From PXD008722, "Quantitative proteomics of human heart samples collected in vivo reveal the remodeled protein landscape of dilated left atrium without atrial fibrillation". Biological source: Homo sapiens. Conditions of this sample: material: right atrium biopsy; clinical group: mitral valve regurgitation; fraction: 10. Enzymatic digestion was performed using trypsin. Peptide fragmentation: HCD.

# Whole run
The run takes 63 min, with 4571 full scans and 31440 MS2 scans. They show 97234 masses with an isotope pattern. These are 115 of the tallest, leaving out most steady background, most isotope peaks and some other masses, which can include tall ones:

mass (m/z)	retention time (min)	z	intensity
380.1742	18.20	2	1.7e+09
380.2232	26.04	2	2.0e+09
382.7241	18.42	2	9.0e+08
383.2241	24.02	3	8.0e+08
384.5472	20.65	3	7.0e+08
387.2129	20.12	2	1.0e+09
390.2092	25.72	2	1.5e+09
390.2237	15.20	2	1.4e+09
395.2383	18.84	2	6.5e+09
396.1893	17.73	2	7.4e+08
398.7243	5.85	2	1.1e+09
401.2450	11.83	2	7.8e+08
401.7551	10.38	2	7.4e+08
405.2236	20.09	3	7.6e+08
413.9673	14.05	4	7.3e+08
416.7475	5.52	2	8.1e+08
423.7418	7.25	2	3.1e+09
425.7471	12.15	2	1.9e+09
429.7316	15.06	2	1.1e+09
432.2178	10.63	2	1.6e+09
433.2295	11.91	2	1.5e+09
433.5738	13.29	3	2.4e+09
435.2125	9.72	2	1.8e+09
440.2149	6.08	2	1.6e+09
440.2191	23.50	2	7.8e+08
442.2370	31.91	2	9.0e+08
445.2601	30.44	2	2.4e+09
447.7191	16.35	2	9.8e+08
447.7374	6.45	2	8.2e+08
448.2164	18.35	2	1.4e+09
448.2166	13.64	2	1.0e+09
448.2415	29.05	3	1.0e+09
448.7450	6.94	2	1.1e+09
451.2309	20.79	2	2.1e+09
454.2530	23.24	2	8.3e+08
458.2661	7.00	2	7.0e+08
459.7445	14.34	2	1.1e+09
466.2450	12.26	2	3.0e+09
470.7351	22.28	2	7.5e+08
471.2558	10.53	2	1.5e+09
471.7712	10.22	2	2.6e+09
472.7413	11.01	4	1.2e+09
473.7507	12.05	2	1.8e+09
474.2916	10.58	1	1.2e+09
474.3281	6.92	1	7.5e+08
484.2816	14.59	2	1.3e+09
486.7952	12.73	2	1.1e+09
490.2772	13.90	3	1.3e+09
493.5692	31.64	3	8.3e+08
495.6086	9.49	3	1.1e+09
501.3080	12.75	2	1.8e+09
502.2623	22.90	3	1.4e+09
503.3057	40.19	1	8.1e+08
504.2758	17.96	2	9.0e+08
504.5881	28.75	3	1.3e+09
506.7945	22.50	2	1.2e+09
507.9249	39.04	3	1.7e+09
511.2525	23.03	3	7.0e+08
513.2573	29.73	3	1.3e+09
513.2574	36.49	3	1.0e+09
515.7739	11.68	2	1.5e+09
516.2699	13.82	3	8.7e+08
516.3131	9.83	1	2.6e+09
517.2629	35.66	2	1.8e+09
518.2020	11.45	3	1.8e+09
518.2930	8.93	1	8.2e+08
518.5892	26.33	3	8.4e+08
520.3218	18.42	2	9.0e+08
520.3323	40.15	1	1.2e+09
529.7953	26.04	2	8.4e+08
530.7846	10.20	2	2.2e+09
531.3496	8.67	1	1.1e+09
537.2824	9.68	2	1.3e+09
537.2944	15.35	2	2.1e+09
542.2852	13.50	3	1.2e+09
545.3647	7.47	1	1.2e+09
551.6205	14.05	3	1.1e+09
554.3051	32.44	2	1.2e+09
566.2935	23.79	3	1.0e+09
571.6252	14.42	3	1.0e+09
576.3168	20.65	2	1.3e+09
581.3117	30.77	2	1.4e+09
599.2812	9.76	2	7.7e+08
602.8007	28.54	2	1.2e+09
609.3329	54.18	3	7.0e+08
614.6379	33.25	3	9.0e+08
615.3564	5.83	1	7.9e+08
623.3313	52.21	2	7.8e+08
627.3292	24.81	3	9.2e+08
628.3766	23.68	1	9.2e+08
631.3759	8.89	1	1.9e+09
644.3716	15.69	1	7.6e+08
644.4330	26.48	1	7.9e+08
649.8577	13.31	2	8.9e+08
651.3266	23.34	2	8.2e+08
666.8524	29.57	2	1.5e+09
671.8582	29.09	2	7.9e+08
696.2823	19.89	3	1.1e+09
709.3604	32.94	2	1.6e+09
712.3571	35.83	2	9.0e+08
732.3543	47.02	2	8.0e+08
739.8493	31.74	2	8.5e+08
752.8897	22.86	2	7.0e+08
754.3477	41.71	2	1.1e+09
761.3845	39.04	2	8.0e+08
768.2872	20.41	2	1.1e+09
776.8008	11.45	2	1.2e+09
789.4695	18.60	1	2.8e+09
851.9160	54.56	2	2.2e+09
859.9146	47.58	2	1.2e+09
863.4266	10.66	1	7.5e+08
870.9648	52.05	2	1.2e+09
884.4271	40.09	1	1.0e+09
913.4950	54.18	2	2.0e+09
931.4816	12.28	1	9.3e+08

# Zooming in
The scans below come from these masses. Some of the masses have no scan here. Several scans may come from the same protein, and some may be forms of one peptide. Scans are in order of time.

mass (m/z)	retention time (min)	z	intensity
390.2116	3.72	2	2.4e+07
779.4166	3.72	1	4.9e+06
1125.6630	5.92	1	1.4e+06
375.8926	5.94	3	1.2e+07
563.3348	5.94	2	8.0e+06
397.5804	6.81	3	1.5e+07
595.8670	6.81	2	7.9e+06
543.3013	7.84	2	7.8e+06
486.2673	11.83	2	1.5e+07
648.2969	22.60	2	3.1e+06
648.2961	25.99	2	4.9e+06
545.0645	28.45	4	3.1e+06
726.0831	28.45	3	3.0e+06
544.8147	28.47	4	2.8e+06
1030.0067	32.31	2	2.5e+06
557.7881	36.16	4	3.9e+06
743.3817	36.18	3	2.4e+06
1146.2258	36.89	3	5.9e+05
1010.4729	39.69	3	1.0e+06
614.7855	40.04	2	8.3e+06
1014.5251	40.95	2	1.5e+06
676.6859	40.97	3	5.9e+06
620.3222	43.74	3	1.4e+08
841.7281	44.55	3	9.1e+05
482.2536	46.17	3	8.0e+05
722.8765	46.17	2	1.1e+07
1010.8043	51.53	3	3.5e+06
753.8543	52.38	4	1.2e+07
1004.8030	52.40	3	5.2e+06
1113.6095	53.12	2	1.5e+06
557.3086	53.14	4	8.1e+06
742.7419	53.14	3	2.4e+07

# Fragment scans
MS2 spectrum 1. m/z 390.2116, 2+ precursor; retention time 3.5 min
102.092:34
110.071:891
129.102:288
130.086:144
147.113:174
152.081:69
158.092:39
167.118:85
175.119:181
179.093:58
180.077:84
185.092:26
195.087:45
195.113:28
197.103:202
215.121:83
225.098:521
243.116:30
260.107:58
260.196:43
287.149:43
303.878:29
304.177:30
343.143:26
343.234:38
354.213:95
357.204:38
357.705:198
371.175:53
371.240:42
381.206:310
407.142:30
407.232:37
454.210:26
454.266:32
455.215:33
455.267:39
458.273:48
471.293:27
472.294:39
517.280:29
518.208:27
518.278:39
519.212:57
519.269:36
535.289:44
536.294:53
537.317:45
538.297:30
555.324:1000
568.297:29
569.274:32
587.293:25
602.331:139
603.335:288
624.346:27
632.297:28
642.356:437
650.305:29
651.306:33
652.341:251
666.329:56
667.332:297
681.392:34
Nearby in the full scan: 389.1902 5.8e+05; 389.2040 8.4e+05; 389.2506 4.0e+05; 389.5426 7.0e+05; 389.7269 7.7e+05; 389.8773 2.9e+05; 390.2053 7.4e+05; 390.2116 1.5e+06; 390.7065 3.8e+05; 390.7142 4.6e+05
Possible peptides:
- HSPSPVR (confidence 99%)
Peak labels: 175.119 y1, 371.240 y3, 458.273 y4, 555.324 y5, 642.356 y6, 225.098 b2, 158.092 y1-17, 354.213 y3-17, 537.317 y5-18, 538.297 y5-17, 624.346 y6-18, 587.293 b6-18, 197.103 a2, 381.206 prec-18^2+, 185.092 int(SP), 110.071 imm. H

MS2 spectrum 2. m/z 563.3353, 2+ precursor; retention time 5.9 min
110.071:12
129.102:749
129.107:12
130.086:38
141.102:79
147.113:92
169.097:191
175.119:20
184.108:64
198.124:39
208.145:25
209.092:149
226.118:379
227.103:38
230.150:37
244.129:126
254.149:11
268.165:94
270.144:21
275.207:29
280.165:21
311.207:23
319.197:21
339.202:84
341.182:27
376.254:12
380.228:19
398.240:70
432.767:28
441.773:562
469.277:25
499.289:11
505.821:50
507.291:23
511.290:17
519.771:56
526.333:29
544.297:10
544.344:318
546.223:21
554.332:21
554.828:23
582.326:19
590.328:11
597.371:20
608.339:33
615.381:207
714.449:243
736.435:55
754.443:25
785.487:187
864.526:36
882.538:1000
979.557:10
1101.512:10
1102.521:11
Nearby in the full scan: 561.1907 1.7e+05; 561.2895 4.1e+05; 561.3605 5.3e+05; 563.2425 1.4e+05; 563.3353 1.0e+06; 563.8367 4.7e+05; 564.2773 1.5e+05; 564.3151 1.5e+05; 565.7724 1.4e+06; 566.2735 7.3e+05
Possible peptides:
- DKPAVAPATKK (confidence 99%)
Peak labels: 147.113 y1, 275.207 y2, 376.254 y3, 544.344 y5, 615.381 y6, 714.449 y7, 785.487 y8, 882.538 y9, 441.773 y9^2+, 505.821 y10^2+, 244.129 b2, 341.182 b3, 511.290 b5, 582.326 b6, 979.557 b10, 129.102 y1-18, 130.086 y1-17, 526.333 y5-18, 597.371 y6-18, 864.526 y9-18, 432.767 y9-18^2+, 226.118 b2-18, 227.103 b2-17, 554.332 prec-18^2+, 141.102 int(PA-28), 169.097 int(PA), 230.150 int(TK), 268.165 int(PAV), 270.144 int(PAT), 339.202 int(PAVA), 398.240 int(PATK), 507.291 int(PAVAPA), 554.828 prec-18^2+ isotope

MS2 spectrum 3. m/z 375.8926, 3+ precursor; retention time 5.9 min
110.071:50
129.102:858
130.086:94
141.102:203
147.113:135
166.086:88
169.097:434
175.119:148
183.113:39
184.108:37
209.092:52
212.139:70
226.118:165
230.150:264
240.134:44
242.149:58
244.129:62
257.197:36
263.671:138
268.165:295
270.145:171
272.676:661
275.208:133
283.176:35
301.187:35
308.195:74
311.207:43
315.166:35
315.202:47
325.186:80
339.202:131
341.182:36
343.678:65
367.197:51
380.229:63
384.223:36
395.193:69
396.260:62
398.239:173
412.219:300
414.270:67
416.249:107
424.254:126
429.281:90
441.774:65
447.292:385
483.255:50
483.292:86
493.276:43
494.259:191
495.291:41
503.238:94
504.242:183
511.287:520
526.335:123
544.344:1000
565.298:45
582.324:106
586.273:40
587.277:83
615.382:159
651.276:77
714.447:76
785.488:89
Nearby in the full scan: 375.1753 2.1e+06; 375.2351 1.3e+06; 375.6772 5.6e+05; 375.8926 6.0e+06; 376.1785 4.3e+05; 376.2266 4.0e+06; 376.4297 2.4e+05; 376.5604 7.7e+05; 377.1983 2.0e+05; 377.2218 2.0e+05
Same neutral mass as scan 2, in a different charge state and at about the same time. Shared peaks include scan 2's b6, y1, y2, y5, y6, y7, y8 and y9^2+.
Possible peptides:
- DKPAVAPATKK (confidence 99%)
Peak labels: 147.113 y1, 275.208 y2, 447.292 y4, 544.344 y5, 272.676 y5^2+, 615.382 y6, 308.195 y6^2+, 714.447 y7, 785.488 y8, 441.774 y9^2+, 244.129 b2, 341.182 b3, 412.219 b4, 511.287 b5, 582.324 b6, 129.102 y1-18, 130.086 y1-17, 257.197 y2-18, 429.281 y4-18, 526.335 y5-18, 263.671 y5-18^2+, 226.118 b2-18, 395.193 b4-17, 493.276 b5-18, 494.259 b5-17, 565.298 b6-17, 367.197 b8-17^2+, 384.223 a4, 483.292 a5, 141.102 int(PA-28), 169.097 int(PA), 212.139 int(TK-18), 230.150 int(TK), 240.134 int(APA), 242.149 int(AVA), 268.165 int(PAV), 270.145 int(PAT), 283.176 int(ATK-18), 301.187 int(ATK), 339.202 int(PAVA), 396.260 int(KPAV), 398.239 int(PATK)

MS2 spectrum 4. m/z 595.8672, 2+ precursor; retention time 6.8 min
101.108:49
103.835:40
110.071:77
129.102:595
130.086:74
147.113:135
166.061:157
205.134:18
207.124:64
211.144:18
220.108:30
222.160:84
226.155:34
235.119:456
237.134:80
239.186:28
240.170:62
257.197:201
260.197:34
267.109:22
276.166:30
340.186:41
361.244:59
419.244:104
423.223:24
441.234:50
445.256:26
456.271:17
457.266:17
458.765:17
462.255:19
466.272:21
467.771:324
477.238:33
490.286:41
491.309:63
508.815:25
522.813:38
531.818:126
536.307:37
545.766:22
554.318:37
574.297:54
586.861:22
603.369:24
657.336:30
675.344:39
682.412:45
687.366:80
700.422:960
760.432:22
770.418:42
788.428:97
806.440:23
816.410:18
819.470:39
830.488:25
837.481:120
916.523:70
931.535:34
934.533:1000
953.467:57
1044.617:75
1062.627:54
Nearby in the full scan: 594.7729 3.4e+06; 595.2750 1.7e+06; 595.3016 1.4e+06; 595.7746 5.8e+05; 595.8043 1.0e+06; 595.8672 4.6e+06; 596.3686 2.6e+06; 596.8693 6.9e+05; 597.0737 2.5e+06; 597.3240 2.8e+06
Possible peptides:
- KKPHPIETLK (confidence 99%)
Peak labels: 147.113 y1, 260.197 y2, 361.244 y3, 490.286 y4, 603.369 y5, 700.422 y6, 837.481 y7, 419.244 y7^2+, 934.533 y8, 467.771 y8^2+, 1062.627 y9, 531.818 y9^2+, 257.197 b2, 491.309 b4, 830.488 b7, 931.535 b8, 466.272 b8^2+, 1044.617 b9, 522.813 b9^2+, 129.102 y1-18, 130.086 y1-17, 682.412 y6-18, 819.470 y7-18, 916.523 y8-18, 458.765 y8-18^2+, 239.186 b2-18, 240.170 b2-17, 457.266 b8-18^2+, 101.108 a1, 586.861 prec-18^2+, 207.124 int(PH-28), 211.144 int(PI), 226.155 int(KP), 235.119 int(PH), 340.186 int(PIE), 441.234 int(PIET), 445.256 int(PHPI), 554.318 int(PIETL), 574.297 int(PHPIE), 675.344 int(PHPIET), 110.071 imm. H

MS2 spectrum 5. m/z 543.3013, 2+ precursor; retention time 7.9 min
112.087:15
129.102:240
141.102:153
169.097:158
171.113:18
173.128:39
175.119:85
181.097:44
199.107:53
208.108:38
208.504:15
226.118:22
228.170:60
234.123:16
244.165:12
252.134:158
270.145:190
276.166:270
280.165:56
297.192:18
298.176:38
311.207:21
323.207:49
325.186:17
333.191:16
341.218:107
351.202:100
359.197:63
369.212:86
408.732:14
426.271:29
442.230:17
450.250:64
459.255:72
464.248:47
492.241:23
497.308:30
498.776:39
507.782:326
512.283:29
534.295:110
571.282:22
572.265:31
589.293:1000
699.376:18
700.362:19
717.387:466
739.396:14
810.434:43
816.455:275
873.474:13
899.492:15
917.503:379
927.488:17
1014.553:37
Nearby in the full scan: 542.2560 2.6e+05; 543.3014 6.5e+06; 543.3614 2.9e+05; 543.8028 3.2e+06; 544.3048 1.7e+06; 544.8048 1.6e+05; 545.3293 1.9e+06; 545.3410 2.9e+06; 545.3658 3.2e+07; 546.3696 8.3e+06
Possible peptides:
- APTVKPSETR (confidence 99%)
Peak labels: 175.119 y1, 276.166 y2, 492.241 y4, 589.293 y5, 717.387 y6, 359.197 y6^2+, 816.455 y7, 408.732 y7^2+, 917.503 y8, 459.255 y8^2+, 1014.553 y9, 507.782 y9^2+, 169.097 b2, 270.145 b3, 369.212 b4, 497.308 b5, 810.434 b8, 571.282 y5-18, 572.265 y5-17, 699.376 y6-18, 700.362 y6-17, 899.492 y8-18, 450.250 y8-18^2+, 498.776 y9-18^2+, 252.134 b3-18, 351.202 b4-18, 141.102 a2, 341.218 a4, 534.295 prec-18^2+, 171.113 int(PT-28), 181.097 int(PT-18), 199.107 int(PT), 228.170 int(VK), 280.165 int(PTV-18), 298.176 int(PTV), 426.271 int(PTVK), 442.230 int(KPSE), 112.087 imm. R-17

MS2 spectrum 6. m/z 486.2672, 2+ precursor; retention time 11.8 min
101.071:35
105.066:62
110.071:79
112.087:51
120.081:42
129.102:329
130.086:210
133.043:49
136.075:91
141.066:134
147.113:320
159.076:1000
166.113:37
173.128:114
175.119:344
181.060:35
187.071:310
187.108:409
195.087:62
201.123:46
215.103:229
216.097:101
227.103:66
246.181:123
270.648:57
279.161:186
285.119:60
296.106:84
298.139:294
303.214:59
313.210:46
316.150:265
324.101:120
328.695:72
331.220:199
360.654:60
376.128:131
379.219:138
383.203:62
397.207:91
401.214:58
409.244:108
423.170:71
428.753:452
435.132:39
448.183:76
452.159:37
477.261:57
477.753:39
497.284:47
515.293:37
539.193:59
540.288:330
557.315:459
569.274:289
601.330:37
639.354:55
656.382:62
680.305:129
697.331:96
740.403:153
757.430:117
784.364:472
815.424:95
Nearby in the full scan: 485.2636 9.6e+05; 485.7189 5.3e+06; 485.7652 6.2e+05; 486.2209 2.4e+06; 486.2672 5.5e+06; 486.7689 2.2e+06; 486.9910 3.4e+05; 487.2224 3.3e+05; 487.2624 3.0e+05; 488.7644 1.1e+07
Possible peptides:
- DVTVPERR (confidence 99%)
Peak labels: 175.119 y1, 331.220 y2, 557.315 y4, 279.161 y4^2+, 656.382 y5, 328.695 y5^2+, 757.430 y6, 379.219 y6^2+, 428.753 y7^2+, 215.103 b2, 316.150 b3, 313.210 y2-18, 540.288 y4-17, 270.648 y4-17^2+, 639.354 y5-17, 740.403 y6-17, 298.139 b3-18, 397.207 b4-18, 187.108 a2, 477.261 prec-18^2+, 477.753 prec-17^2+, 173.128 int(VT-28), 201.123 int(VT), 227.103 int(PE), 383.203 int(PER), 112.087 imm. R-17

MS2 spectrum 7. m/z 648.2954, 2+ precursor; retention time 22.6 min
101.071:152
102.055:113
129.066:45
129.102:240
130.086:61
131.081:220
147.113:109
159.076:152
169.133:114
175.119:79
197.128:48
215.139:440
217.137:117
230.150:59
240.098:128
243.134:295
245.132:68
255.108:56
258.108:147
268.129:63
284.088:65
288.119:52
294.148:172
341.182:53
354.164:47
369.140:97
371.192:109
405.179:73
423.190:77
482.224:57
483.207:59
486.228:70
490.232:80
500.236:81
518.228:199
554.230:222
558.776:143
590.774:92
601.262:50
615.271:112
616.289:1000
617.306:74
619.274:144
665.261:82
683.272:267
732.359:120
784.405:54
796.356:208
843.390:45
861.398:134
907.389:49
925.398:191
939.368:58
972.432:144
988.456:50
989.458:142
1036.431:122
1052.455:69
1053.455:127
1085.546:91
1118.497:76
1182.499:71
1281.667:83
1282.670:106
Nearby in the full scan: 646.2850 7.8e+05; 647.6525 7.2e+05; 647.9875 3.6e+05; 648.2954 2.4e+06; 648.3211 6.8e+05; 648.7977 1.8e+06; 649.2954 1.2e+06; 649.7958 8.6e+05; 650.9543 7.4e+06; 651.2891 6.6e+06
Possible peptides:
- IEQEIEMEM[Oxidation]K (confidence 99%)
Peak labels: 147.113 y1, 294.148 y2, 423.190 y3, 554.230 y4, 683.272 y5, 796.356 y6, 925.398 y7, 1053.455 y8, 1182.499 y9, 243.134 b2, 371.192 b3, 500.236 b4, 129.102 y1-18, 130.086 y1-17, 230.150 y2-64, 405.179 y3-18, 490.232 y4-64, 619.274 y5-64, 665.261 y5-18, 732.359 y6-64, 861.398 y7-64, 907.389 y7-18, 989.458 y8-64, 1036.431 y8-17, 518.228 y8-18^2+, 1118.497 y9-64, 354.164 b3-17, 482.224 b4-18, 483.207 b4-17, 215.139 a2, 101.071 imm. Q, 102.055 imm. E

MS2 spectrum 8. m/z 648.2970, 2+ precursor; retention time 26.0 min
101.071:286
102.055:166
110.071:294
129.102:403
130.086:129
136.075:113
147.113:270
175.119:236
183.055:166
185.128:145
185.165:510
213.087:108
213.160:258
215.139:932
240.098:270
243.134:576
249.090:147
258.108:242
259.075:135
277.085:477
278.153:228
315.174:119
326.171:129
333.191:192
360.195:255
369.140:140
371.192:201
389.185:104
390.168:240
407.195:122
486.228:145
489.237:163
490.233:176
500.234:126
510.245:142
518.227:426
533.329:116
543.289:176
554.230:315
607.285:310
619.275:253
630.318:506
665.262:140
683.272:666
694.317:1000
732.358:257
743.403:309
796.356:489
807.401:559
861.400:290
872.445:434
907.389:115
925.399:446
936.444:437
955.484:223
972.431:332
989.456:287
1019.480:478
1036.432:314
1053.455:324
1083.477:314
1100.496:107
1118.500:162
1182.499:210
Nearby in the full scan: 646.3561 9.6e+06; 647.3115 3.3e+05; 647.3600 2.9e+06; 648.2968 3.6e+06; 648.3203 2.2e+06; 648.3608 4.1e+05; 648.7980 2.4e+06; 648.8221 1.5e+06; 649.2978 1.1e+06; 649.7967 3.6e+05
The same precursor as scan 7, but 3 min later. A modification may sit on another residue here, which would move the fragments between the two sites. The peaks in common include that scan's b4, y1, y4, y5, y6, y7, y8 and y9.
Possible peptides:
- IEQEIEM[Oxidation]EMK (confidence 99%)
Peak labels: 147.113 y1, 278.153 y2, 407.195 y3, 554.230 y4, 683.272 y5, 796.356 y6, 925.399 y7, 1053.455 y8, 1182.499 y9, 243.134 b2, 371.192 b3, 500.234 b4, 129.102 y1-18, 130.086 y1-17, 389.185 y3-18, 390.168 y3-17, 490.233 y4-64, 619.275 y5-64, 665.262 y5-18, 732.358 y6-64, 861.400 y7-64, 907.389 y7-18, 989.456 y8-64, 1036.432 y8-17, 518.227 y8-18^2+, 1118.500 y9-64, 215.139 a2, 101.071 imm. Q, 102.055 imm. E
Probably mixed in: LVM[Oxidation]ELSGEM[Oxidation]VR [z=2] - 175.119 y1, 213.160 b2, 360.195 b3, 489.237 b4, 607.285 y5, 694.317 y6, 807.401 y7, 936.444 y8, 1083.477 y9

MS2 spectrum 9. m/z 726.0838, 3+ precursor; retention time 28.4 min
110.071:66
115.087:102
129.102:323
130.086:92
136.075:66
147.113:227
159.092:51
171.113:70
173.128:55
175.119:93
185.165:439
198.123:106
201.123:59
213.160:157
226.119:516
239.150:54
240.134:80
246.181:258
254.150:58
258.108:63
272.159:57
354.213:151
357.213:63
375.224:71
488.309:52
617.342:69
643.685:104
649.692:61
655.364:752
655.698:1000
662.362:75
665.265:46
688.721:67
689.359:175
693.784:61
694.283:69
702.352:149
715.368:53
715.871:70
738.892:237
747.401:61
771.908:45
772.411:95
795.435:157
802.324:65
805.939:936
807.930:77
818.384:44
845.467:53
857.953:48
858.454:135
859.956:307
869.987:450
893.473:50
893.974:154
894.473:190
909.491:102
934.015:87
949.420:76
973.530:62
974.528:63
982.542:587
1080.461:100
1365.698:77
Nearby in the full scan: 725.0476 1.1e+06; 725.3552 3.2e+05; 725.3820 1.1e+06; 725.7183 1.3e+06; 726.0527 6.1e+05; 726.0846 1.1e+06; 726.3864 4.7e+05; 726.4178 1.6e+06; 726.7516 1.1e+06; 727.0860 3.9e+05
Possible peptides:
- IVPQKPSRTPVQEEVIEVK (confidence 99%)
Peak labels: 147.113 y1, 246.181 y2, 375.224 y3, 488.309 y4, 845.467 y7, 805.939 y14^2+, 869.987 y15^2+, 934.015 y16^2+, 982.542 y17^2+, 655.364 y17^3+, 213.160 b2, 795.435 b14^2+, 129.102 y1-18, 130.086 y1-17, 357.213 y3-18, 185.165 a2, 354.213 int(PQK), 655.698 y17^3+ isotope

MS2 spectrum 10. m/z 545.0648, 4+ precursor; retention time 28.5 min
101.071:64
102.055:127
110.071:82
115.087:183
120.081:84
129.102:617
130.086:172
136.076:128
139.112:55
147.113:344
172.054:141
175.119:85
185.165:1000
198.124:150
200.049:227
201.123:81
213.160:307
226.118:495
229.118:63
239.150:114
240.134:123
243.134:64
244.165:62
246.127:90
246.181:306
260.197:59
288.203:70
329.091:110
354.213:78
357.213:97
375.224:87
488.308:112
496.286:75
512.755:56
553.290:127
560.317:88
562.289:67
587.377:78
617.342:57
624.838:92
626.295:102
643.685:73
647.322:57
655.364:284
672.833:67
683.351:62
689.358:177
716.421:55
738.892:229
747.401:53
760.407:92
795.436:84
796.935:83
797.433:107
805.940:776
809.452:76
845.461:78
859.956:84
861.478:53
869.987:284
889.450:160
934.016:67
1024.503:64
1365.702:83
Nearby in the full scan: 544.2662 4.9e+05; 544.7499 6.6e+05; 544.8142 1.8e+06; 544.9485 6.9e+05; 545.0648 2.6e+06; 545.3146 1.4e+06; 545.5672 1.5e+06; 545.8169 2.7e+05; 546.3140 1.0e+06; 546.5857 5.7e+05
Possible peptides:
- IVPQKPSRTPVQEEVIEVK isolated at M+1 (confidence 99%)
Peak labels: 147.113 y1, 246.181 y2, 375.224 y3, 488.308 y4, 587.377 y5, 716.421 y6, 845.461 y7, 805.940 y14^2+, 869.987 y15^2+, 934.016 y16^2+, 655.364 y17^3+, 213.160 b2, 795.436 b14^2+, 129.102 y1-18, 130.086 y1-17, 357.213 y3-18, 796.935 y14-18^2+, 797.433 y14-17^2+, 861.478 y15-17^2+, 185.165 a2, 198.124 int(PQ-28), 201.123 int(EV-28), 226.118 int(PQ), 229.118 int(EV), 243.134 int(IE), 354.213 int(PQK), 101.071 imm. Q, 102.055 imm. E

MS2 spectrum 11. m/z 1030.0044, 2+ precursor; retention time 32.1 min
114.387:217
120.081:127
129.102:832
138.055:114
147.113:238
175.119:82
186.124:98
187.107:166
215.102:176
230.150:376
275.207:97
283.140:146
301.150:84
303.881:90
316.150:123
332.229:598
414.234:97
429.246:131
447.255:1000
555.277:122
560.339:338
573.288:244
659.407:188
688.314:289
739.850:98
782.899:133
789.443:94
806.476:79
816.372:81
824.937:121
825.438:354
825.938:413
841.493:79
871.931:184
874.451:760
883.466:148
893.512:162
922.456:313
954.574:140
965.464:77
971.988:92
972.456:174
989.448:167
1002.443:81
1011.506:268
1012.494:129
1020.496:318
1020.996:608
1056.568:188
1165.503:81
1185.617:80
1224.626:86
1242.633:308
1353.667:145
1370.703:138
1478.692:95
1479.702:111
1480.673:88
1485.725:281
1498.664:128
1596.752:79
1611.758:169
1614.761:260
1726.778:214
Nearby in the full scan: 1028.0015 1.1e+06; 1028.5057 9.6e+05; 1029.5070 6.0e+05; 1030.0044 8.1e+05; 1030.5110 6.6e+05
Possible peptides:
- DVTKEDQGEYSFVIDGKK isolated at M+1 (confidence 99%)
Peak labels: 147.113 y1, 275.207 y2, 332.229 y3, 447.255 y4, 560.339 y5, 659.407 y6, 806.476 y7, 893.512 y8, 1056.568 y9, 1185.617 y10, 1242.633 y11, 1370.703 y12, 1485.725 y13, 1614.761 y14, 871.931 y15^2+, 922.456 y16^2+, 971.988 y17^2+, 215.102 b2, 316.150 b3, 573.288 b5, 688.314 b6, 816.372 b7, 1002.443 b9, 1165.503 b10, 1498.664 b13, 1611.758 b14, 1726.778 b15, 129.102 y1-18, 429.246 y4-18, 789.443 y7-17, 1224.626 y11-18, 1353.667 y12-17, 1596.752 y14-18, 555.277 b5-18, 187.107 a2, 1020.496 prec-18^2+, 1020.996 prec-17^2+, 186.124 int(GK), 230.150 int(TK), 301.150 int(DGK), 414.234 int(IDGK), 120.081 imm. F

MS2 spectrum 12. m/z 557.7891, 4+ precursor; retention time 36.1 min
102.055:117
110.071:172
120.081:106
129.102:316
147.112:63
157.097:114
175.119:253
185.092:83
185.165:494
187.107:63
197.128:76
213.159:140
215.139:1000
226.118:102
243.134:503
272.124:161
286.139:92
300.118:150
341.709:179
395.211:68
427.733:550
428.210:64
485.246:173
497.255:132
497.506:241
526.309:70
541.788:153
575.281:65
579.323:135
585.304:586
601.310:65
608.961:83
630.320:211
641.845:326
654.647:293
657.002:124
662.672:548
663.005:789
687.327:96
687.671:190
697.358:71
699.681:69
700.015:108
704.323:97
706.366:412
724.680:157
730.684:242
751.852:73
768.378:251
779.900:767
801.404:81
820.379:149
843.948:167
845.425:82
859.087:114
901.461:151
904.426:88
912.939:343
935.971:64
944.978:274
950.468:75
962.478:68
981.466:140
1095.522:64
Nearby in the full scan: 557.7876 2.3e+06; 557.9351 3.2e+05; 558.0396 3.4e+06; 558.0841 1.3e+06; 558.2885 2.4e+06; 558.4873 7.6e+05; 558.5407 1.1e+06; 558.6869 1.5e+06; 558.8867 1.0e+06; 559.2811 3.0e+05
Possible peptides:
- LEPSDKFEISIDGDRHTLR (confidence 99%)
Peak labels: 175.119 y1, 526.309 y4, 341.709 y5^2+, 427.733 y7^2+, 485.246 y8^2+, 541.788 y9^2+, 585.304 y10^2+, 641.845 y11^2+, 706.366 y12^2+, 779.900 y13^2+, 843.948 y14^2+, 901.461 y15^2+, 601.310 y15^3+, 944.978 y16^2+, 662.672 y17^3+, 497.255 y17^4+, 243.134 b2, 697.358 y12-18^2+, 935.971 y16-18^2+, 215.139 a2, 157.097 int(PS-28), 185.092 int(PS), 286.139 int(IDG), 300.118 int(PSD), 575.281 int(PSDKF), 704.323 int(PSDKFE), 102.055 imm. E, 110.071 imm. H, 120.081 imm. F, 497.506 y17^4+ isotope, 663.005 y17^3+ isotope

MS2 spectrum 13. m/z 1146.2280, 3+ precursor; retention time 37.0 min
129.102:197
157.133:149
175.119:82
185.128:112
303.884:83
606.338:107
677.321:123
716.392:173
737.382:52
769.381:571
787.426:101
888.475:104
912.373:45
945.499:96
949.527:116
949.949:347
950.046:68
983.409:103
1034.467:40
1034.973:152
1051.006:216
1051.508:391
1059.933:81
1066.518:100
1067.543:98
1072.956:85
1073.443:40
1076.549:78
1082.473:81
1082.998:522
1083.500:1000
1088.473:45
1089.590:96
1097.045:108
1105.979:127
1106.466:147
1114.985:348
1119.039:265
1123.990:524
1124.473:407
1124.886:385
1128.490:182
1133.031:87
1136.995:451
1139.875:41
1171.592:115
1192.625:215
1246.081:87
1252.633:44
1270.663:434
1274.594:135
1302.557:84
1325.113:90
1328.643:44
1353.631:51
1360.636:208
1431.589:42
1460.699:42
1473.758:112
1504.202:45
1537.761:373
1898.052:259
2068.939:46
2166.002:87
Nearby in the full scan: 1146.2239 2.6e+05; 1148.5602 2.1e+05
Possible peptides:
- KTQASTVATGPEVPPPWKQ[Deamidated]EGYVASSSEAEM[Oxidation]R isolated at M+1 (confidence 90%)
Peak labels: 175.119 y1, 912.373 y8, 983.409 y9, 1082.473 y10, 1302.557 y12, 1431.589 y13, 2068.939 y18, 1034.973 y18^2+, 2166.002 y19, 1083.500 y19^2+, 1133.031 y20^2+, 1246.081 y22^2+, 1274.594 y23^2+, 1325.113 y24^2+, 1360.636 y25^2+, 1460.699 y27^2+, 1504.202 y28^2+, 716.392 b7, 787.426 b8, 888.475 b9, 945.499 b10, 1171.592 b12, 1270.663 b13, 1067.543 b20^2+, 1252.633 b13-18, 1139.875 prec-18^3+, 606.338 int(PPPWK)

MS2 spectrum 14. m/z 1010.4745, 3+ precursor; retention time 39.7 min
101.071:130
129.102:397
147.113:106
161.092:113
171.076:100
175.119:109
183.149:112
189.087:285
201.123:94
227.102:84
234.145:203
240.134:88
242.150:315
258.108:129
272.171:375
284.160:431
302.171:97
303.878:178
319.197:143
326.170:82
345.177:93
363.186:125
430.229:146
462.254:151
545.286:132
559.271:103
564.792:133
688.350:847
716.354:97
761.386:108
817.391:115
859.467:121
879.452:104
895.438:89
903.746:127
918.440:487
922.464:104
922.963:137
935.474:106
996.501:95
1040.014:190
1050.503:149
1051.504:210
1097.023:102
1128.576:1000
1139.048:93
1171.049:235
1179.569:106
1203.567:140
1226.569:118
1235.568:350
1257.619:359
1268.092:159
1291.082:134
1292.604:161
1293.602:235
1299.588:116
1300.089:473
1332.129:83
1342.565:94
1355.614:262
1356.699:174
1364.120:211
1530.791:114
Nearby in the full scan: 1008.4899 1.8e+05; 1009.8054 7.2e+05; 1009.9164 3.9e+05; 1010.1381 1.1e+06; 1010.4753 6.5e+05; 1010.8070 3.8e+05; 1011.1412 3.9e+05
Possible peptides:
- TSLQEEM[Oxidation]DSFSGSQ[Deamidated]KVEPITEPEVESK isolated at M+1 (confidence 65%)
- TSLQEEM[Oxidation]DSFSGSQKVEPITEPEVESK isolated at M+2 (confidence 25%)
The extra dalton could be deamidation or an isotope peak.
Peak labels for the first candidate: 147.113 y1, 234.145 y2, 363.186 y3, 462.254 y4, 688.350 y6, 817.391 y7, 918.440 y8, 1128.576 y10, 564.792 y10^2+, 1257.619 y11, 1356.699 y12, 879.452 y16^2+, 922.963 y17^2+, 996.501 y18^2+, 1040.014 y19^2+, 1171.049 y21^2+, 1235.568 y22^2+, 1300.089 y23^2+, 1364.120 y24^2+, 189.087 b2, 302.171 b3, 430.229 b4, 559.271 b5, 129.102 y1-18, 345.177 y3-18, 1139.048 y21-64^2+, 1203.567 y22-64^2+, 1226.569 y22-18^2+, 1291.082 y23-18^2+, 1355.614 y24-17^2+, 171.076 b2-18, 284.160 b3-18, 161.092 a2, 201.123 int(SL), 227.102 int(EP), 242.150 int(LQ), 258.108 int(QE), 326.170 int(VEP), 101.071 imm. Q

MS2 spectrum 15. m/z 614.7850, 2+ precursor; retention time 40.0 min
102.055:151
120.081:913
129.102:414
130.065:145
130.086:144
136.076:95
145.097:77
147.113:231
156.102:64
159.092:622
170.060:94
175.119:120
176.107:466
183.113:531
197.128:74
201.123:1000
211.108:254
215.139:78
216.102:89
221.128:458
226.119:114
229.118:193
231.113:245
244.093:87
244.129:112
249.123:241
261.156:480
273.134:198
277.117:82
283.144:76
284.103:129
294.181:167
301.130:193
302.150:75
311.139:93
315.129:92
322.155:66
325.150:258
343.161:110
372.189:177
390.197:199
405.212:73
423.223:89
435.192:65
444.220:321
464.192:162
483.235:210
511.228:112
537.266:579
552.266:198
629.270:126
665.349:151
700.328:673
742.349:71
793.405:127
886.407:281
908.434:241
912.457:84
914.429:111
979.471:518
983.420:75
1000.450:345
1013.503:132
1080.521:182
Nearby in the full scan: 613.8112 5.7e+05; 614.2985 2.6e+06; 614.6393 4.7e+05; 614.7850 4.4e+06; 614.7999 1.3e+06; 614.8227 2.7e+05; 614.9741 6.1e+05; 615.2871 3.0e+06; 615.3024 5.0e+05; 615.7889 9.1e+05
Possible peptides:
- EVNWYFENK (confidence 99%)
Peak labels: 147.113 y1, 261.156 y2, 390.197 y3, 537.266 y4, 700.328 y5, 886.407 y6, 1000.450 y7, 229.118 b2, 343.161 b3, 129.102 y1-18, 130.086 y1-17, 244.129 y2-17, 372.189 y3-18, 435.192 y6-17^2+, 983.420 y7-17, 211.108 b2-18, 325.150 b3-18, 511.228 b4-18, 102.055 a1, 201.123 a2, 244.093 int(EN), 249.123 int(FE-28), 273.134 int(NW-28), 277.117 int(FE), 283.144 int(YF-28), 301.130 int(NW), 311.139 int(YF), 464.192 int(NWY), 120.081 imm. F, 136.076 imm. Y, 159.092 imm. W

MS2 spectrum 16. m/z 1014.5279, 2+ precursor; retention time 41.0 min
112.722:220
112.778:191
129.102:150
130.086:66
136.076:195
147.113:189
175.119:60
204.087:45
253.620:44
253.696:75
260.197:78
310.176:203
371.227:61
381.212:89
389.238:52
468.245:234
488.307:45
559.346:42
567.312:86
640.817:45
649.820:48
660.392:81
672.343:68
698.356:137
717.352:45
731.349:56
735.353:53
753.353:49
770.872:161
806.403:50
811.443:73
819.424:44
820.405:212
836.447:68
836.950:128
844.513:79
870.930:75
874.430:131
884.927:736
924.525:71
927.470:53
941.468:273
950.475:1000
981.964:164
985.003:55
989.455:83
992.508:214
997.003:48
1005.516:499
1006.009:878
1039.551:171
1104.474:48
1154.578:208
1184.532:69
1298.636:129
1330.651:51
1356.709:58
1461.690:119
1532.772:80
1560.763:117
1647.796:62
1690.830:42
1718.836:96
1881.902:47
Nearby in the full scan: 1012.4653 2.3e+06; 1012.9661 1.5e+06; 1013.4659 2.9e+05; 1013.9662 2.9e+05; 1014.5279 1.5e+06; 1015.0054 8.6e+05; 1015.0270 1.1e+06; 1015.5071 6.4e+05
Possible peptides:
- RRTEEGYYEAITAVELK (confidence 99%)
Peak labels: 147.113 y1, 260.197 y2, 389.238 y3, 488.307 y4, 559.346 y5, 660.392 y6, 844.513 y8, 1356.709 y12, 672.343 b5, 1184.532 b9, 735.353 b12^2+, 770.872 b13^2+, 820.405 b14^2+, 884.927 b15^2+, 941.468 b16^2+, 129.102 y1-18, 130.086 y1-17, 371.227 y3-18, 927.470 y16-18^2+, 1005.516 prec-18^2+, 1006.009 prec-17^2+, 136.076 imm. Y
Probably mixed in: GIAGRQDILDDSGYVSAYK [z=2] - 310.176 y2, 381.212 y3, 468.245 y4, 567.312 y5, 698.356 b7, 811.443 b8, 874.430 y8, 924.525 b9, 989.455 y9, 1039.551 b10, 1154.578 b11, 1298.636 b13, 1330.651 y12, 1461.690 b14, 1560.763 b15, 1647.796 b16, 1718.836 b17, 1881.902 b18

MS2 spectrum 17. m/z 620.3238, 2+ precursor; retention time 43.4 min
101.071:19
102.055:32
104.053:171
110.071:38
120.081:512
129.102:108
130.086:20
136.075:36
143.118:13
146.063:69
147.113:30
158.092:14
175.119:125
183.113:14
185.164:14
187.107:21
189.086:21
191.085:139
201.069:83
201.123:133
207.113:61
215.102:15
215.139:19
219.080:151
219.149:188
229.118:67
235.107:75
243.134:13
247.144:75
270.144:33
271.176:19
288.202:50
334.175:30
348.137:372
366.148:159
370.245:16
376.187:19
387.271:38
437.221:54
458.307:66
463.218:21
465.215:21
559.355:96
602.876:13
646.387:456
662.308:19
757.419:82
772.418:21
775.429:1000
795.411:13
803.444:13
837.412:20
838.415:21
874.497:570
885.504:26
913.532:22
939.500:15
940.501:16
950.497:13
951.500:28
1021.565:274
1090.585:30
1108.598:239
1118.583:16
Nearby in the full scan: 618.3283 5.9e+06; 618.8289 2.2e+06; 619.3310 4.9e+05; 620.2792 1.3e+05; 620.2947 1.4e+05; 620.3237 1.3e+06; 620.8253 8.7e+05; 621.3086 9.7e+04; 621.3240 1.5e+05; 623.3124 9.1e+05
Possible peptides:
- MSFVESTAVLR (confidence 99%)
Peak labels: 175.119 y1, 288.202 y2, 387.271 y3, 458.307 y4, 559.355 y5, 646.387 y6, 775.429 y7, 874.497 y8, 1021.565 y9, 1108.598 y10, 219.080 b2, 366.148 b3, 465.215 b4, 158.092 y1-17, 271.176 y2-17, 370.245 y3-17, 757.419 y7-18, 1090.585 y10-18, 201.069 b2-18, 348.137 b3-18, 191.085 a2, 437.221 a4, 189.086 int(ST), 201.123 int(VE-28), 207.113 int(SF-28), 219.149 int(FV-28), 229.118 int(VE), 235.107 int(SF), 247.144 int(FV), 334.175 int(SFV), 376.187 int(FVE), 463.218 int(SFVE), 102.055 imm. E, 104.053 imm. M, 120.081 imm. F

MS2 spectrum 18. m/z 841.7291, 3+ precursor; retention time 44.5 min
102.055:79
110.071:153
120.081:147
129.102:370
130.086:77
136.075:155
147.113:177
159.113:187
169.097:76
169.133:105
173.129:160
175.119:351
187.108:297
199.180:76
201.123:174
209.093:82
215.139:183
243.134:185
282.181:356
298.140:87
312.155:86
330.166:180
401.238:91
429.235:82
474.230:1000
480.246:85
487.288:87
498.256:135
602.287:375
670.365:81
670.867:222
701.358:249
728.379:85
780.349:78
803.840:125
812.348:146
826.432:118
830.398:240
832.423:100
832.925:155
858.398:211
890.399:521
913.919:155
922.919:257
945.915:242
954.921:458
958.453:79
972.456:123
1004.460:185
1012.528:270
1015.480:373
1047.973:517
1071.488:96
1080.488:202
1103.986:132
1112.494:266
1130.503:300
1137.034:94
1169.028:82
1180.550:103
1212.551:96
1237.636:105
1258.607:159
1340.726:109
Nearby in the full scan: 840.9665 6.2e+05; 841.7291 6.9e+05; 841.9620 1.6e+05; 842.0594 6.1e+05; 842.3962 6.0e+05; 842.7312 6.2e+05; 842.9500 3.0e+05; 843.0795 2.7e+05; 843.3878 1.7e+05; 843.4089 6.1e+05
Possible peptides:
- VSLESVEGVW[Dioxidation]M[Oxidation]KDGQEVQPSDR (confidence 90%)
Peak labels: 175.119 y1, 474.230 y4, 602.287 y5, 701.358 y6, 830.398 y7, 958.453 y8, 1015.480 y9, 1130.503 y10, 1258.607 y11, 812.348 y13^2+, 890.399 y15^2+, 954.921 y16^2+, 1004.460 y17^2+, 1047.973 y18^2+, 1112.494 y19^2+, 1169.028 y20^2+, 1212.551 y21^2+, 187.108 b2, 429.235 b4, 803.840 y13-17^2+, 858.398 y15-64^2+, 922.919 y16-64^2+, 945.915 y16-18^2+, 972.456 y17-64^2+, 1080.488 y19-64^2+, 1103.986 y19-17^2+, 1137.034 y20-64^2+, 1180.550 y21-64^2+, 169.097 b2-18, 282.181 b3-18, 498.256 b5-18, 159.113 a2, 401.238 a4, 173.129 int(SL-28), 201.123 int(SL), 215.139 int(LE-28), 243.134 int(LE), 312.155 int(SLE-18), 330.166 int(SLE), 102.055 imm. E

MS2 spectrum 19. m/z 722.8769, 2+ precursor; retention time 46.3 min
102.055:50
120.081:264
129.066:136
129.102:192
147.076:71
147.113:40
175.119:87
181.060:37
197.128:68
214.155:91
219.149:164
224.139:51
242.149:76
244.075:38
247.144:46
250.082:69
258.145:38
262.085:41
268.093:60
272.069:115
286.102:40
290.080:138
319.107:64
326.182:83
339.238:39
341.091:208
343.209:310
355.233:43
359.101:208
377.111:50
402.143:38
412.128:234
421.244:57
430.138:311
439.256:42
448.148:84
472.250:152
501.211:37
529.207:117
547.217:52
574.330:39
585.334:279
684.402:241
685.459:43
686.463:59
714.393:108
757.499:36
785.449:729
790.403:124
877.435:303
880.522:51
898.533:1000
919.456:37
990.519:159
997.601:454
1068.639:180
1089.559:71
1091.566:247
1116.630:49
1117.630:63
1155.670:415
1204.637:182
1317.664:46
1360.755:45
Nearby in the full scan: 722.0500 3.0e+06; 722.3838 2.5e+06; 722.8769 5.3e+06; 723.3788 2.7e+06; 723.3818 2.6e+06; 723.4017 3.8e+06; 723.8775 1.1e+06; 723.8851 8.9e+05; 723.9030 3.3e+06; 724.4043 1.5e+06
Possible peptides:
- EC[Carbamidomethyl]SAVLTVLEPAR (confidence 99%)
Peak labels: 175.119 y1, 343.209 y3, 472.250 y4, 585.334 y5, 684.402 y6, 785.449 y7, 898.533 y8, 997.601 y9, 1068.639 y10, 1155.670 y11, 290.080 b2, 377.111 b3, 448.148 b4, 547.217 b5, 326.182 y3-17, 880.522 y8-18, 272.069 b2-18, 359.101 b3-18, 430.138 b4-18, 529.207 b5-18, 102.055 a1, 262.085 a2, 258.145 int(SAV), 319.107 int(C[Carbamidomethyl]SA), 439.256 int(VLEP)
Probably mixed in: QLLTLSSELSQAR [z=2] - 242.149 b2, 355.233 b3, 574.330 y5, 790.403 y7, 877.435 y8, 990.519 y9, 1091.566 y10

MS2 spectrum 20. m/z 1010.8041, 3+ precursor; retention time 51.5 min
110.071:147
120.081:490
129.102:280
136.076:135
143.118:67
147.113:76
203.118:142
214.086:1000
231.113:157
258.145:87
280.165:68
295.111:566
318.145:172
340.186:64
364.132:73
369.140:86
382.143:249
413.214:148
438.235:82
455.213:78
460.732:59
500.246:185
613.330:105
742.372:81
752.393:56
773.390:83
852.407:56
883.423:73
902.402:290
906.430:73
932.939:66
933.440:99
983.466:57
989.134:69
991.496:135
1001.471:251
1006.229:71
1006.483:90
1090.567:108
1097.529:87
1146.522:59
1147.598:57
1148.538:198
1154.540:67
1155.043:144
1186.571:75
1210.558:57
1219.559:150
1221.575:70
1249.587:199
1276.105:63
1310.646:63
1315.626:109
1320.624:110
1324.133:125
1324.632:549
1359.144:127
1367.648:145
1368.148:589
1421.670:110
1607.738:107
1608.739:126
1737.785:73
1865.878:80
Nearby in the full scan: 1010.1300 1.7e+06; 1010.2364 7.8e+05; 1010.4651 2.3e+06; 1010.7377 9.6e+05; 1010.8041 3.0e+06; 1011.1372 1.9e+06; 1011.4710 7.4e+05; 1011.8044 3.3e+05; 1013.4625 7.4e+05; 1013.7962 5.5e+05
Possible peptides:
- FM[Oxidation]SPLEDQTVKEGETATFVC[Carbamidomethyl]ELSHEK isolated at M+2 (confidence 98%)
Peak labels: 147.113 y1, 413.214 y3, 500.246 y4, 613.330 y5, 742.372 y6, 902.402 y7, 1001.471 y8, 1148.538 y9, 1249.587 y10, 1320.624 y11, 932.939 y16^2+, 1154.540 y20^2+, 1324.133 y23^2+, 1367.648 y24^2+, 295.111 b2, 382.143 b3, 1421.670 b12, 1607.738 b14, 129.102 y1-18, 258.145 y2-18, 983.466 y8-18, 1210.558 y21-17^2+, 1315.626 y23-17^2+, 1359.144 y24-17^2+, 231.113 b2-64, 318.145 b3-64, 364.132 b3-18, 1146.522 b10-18, 340.186 int(PLE), 455.213 int(PLED), 110.071 imm. H, 120.081 imm. F, 933.440 y16^2+ isotope, 1155.043 y20^2+ isotope, 1324.632 y23^2+ isotope, 1368.148 y24^2+ isotope, 1608.739 b14 isotope

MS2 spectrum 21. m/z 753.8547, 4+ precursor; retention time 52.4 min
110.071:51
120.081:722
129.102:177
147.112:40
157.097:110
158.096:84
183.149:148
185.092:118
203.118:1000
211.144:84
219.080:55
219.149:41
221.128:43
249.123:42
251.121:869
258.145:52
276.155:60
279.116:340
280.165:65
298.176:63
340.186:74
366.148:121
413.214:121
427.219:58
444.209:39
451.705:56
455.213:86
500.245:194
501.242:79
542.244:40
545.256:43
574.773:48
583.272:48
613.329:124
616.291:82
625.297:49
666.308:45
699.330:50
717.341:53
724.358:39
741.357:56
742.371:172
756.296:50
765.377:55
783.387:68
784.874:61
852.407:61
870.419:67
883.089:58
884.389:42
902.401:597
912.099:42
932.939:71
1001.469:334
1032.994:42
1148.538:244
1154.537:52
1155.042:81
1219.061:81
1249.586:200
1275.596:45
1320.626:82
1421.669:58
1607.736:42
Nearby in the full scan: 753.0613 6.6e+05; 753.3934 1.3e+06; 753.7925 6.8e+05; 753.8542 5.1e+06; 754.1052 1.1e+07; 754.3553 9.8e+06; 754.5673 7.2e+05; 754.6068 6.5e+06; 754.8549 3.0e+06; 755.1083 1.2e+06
Possible peptides:
- FMSPLEDQTVKEGETATFVC[Carbamidomethyl]ELSHEK (confidence 99%)
Peak labels: 147.112 y1, 276.155 y2, 413.214 y3, 500.245 y4, 613.329 y5, 742.371 y6, 902.401 y7, 451.705 y7^2+, 1001.469 y8, 501.242 y8^2+, 574.773 y9^2+, 1249.586 y10, 625.297 y10^2+, 1320.626 y11, 1421.669 y12, 1607.736 y14, 1032.994 y18^2+, 1154.537 y20^2+, 1219.061 y21^2+, 1275.596 y22^2+, 883.089 y23^3+, 912.099 y24^3+, 279.116 b2, 366.148 b3, 1148.538 b10, 932.939 b17^2+, 129.102 y1-18, 258.145 y2-18, 724.358 y6-18, 884.389 y7-18, 616.291 y10-18^2+, 251.121 a2, 157.097 int(SP-28), 183.149 int(PL-28), 185.092 int(SP), 211.144 int(PL), 219.080 int(MS), 221.128 int(TF-28), 249.123 int(TF), 280.165 int(SPL-18), 298.176 int(SPL), 340.186 int(PLE), 427.219 int(SPLE), 444.209 int(DQTV), 455.213 int(PLED), 583.272 int(PLEDQ), 110.071 imm. H, 120.081 imm. F, 1155.042 y20^2+ isotope

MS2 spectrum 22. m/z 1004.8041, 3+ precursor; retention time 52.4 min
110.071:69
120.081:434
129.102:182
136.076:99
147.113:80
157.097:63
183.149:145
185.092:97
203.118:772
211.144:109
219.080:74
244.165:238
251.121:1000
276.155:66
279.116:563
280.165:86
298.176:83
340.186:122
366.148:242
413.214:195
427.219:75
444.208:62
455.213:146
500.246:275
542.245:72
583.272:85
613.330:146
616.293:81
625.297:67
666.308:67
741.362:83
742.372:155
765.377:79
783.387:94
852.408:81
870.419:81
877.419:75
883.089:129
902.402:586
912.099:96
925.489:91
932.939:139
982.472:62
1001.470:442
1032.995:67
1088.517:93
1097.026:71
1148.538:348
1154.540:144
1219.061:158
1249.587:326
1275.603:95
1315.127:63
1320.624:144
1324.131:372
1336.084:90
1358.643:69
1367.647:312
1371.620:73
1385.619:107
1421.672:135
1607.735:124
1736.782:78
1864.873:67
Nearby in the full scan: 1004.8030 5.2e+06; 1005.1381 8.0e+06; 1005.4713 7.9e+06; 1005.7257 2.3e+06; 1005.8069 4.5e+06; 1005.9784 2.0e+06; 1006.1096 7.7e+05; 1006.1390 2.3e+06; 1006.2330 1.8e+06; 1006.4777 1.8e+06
Same neutral mass as scan 21, in a different charge state and at about the same time. Shared peaks include scan 21's y12, y14, y18^2+, y20^2+, y21^2+, y22^2+, y23^3+ and y24^3+.
Possible peptides:
- FMSPLEDQTVKEGETATFVC[Carbamidomethyl]ELSHEK (confidence 99%)
Peak labels: 147.113 y1, 276.155 y2, 413.214 y3, 500.246 y4, 613.330 y5, 742.372 y6, 902.402 y7, 1001.470 y8, 1249.587 y10, 625.297 y10^2+, 1320.624 y11, 1421.672 y12, 1607.735 y14, 1736.782 y15, 982.472 y17^2+, 1032.995 y18^2+, 1097.026 y19^2+, 1154.540 y20^2+, 1219.061 y21^2+, 1275.603 y22^2+, 1324.131 y23^2+, 883.089 y23^3+, 1367.647 y24^2+, 912.099 y24^3+, 279.116 b2, 366.148 b3, 1148.538 b10, 1864.873 b17, 932.939 b17^2+, 129.102 y1-18, 616.293 y10-18^2+, 1088.517 y19-17^2+, 1315.127 y23-18^2+, 1358.643 y24-18^2+, 251.121 a2, 157.097 int(SP-28), 183.149 int(PL-28), 185.092 int(SP), 211.144 int(PL), 219.080 int(MS), 280.165 int(SPL-18), 298.176 int(SPL), 340.186 int(PLE), 427.219 int(SPLE), 444.208 int(DQTV), 455.213 int(PLED), 583.272 int(PLEDQ), 110.071 imm. H, 120.081 imm. F

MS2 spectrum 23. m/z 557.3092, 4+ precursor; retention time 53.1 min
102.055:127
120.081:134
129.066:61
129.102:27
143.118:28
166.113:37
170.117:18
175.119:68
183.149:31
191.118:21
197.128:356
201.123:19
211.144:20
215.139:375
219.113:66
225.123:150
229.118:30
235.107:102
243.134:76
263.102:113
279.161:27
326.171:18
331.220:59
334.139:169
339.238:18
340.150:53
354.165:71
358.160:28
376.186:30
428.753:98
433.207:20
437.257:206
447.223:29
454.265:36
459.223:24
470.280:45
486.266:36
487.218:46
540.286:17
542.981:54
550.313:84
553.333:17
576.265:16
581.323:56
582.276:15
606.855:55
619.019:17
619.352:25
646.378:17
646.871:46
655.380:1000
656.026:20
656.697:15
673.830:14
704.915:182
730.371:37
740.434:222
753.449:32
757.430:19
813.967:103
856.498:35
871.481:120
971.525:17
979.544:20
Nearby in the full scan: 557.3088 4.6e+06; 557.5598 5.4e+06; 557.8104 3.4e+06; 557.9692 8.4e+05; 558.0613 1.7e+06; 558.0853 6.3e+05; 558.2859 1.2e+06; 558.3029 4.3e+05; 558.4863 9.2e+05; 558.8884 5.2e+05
Relative to scan 6, the neutral mass is about 1254.69 Da heavier. Shared peaks include scan 6's y1, y2, y4^2+, y6 and y7^2+.
Possible peptides:
- EIELDFAVPLKDVTVPERR (confidence 99%)
Peak labels: 175.119 y1, 331.220 y2, 166.113 y2^2+, 279.161 y4^2+, 757.430 y6, 856.498 y7, 428.753 y7^2+, 971.525 y8, 486.266 y8^2+, 550.313 y9^2+, 606.855 y10^2+, 655.380 y11^2+, 437.257 y11^3+, 704.915 y12^2+, 470.280 y12^3+, 740.434 y13^2+, 813.967 y14^2+, 542.981 y14^3+, 871.481 y15^2+, 581.323 y15^3+, 619.019 y16^3+, 243.134 b2, 540.286 y4-17, 646.378 y11-18^2+, 646.871 y11-17^2+, 225.123 b2-18, 354.165 b3-18, 582.276 b5-18, 102.055 a1, 215.139 a2, 183.149 int(PL-28), 191.118 int(FA-28), 197.128 int(VP), 201.123 int(VT), 211.144 int(PL), 219.113 int(FA), 229.118 int(LD), 235.107 int(DF-28), 263.102 int(DF), 326.171 int(VPE), 334.139 int(DFA), 339.238 int(PLK), 340.150 int(ELD-18), 358.160 int(ELD), 376.186 int(LDF), 433.207 int(DFAV), 447.223 int(LDFA), 454.265 int(PLKD), 553.333 int(PLKDV), 120.081 imm. F, 619.352 y16^3+ isotope

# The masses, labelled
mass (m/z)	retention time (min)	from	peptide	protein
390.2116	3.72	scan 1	HSPSPVR	TTN
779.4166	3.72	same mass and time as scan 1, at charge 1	HSPSPVR	TTN
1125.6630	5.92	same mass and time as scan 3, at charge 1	DKPAVAPATKK	TTN
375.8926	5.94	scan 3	DKPAVAPATKK	TTN
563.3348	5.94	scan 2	DKPAVAPATKK	TTN
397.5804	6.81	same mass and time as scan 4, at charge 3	KKPHPIETLK	TTN
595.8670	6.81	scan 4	KKPHPIETLK	TTN
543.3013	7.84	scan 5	APTVKPSETR	TTN
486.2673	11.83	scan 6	DVTVPERR	TTN
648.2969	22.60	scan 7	IEQEIEMEM[Oxidation]K	TTN
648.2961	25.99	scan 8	IEQEIEM[Oxidation]EMK	TTN
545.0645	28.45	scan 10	IVPQKPSRTPVQEEVIEVK isolated at M+1	TTN
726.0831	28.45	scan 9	IVPQKPSRTPVQEEVIEVK	TTN
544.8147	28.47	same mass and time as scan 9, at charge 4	IVPQKPSRTPVQEEVIEVK	TTN
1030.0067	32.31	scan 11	DVTKEDQGEYSFVIDGKK isolated at M+1	TTN
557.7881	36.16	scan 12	LEPSDKFEISIDGDRHTLR	TTN
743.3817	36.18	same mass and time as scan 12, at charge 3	LEPSDKFEISIDGDRHTLR	TTN
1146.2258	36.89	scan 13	KTQASTVATGPEVPPPWKQ[Deamidated]EGYVASSSEAEM[Oxidation]R isolated at M+1	TTN
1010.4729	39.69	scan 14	TSLQEEM[Oxidation]DSFSGSQ[Deamidated]KVEPITEPEVESK isolated at M+1 (uncertain)	TTN
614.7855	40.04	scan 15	EVNWYFENK	TTN
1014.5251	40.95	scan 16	RRTEEGYYEAITAVELK	TTN
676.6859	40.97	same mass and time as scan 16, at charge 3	RRTEEGYYEAITAVELK	TTN
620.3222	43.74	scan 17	MSFVESTAVLR	TTN
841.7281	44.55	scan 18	VSLESVEGVW[Dioxidation]M[Oxidation]KDGQEVQPSDR	TTN
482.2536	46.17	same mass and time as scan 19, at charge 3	EC[Carbamidomethyl]SAVLTVLEPAR	TTN
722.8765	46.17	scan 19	EC[Carbamidomethyl]SAVLTVLEPAR	TTN
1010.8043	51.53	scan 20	FM[Oxidation]SPLEDQTVKEGETATFVC[Carbamidomethyl]ELSHEK isolated at M+2	TTN
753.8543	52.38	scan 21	FMSPLEDQTVKEGETATFVC[Carbamidomethyl]ELSHEK	TTN
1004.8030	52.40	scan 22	FMSPLEDQTVKEGETATFVC[Carbamidomethyl]ELSHEK	TTN
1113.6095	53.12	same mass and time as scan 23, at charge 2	EIELDFAVPLKDVTVPERR	TTN
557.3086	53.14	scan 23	EIELDFAVPLKDVTVPERR	TTN
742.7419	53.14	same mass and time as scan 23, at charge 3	EIELDFAVPLKDVTVPERR	TTN

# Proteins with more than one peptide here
- Scans 1, 2, 3, 4, 5, 6, 7, 8, 9, 10, 11, 12, 13, 14, 15, 16, 17, 18, 19, 20, 21, 22 and 23: 18 peptides of Titin (TTN, Q8WZ42). These scans cover residues 288-294, 329-360, 861-870, 2003-2019, 2327-2344, 2379-2400, 3444-3453, 4184-4210, 4317-4325, 5275-5285, 7561-7573, 8330-8339, 9364-9374, 9624-9642, 10140-10158, 12410-12428 and 12503-12528 of its 34350 residues.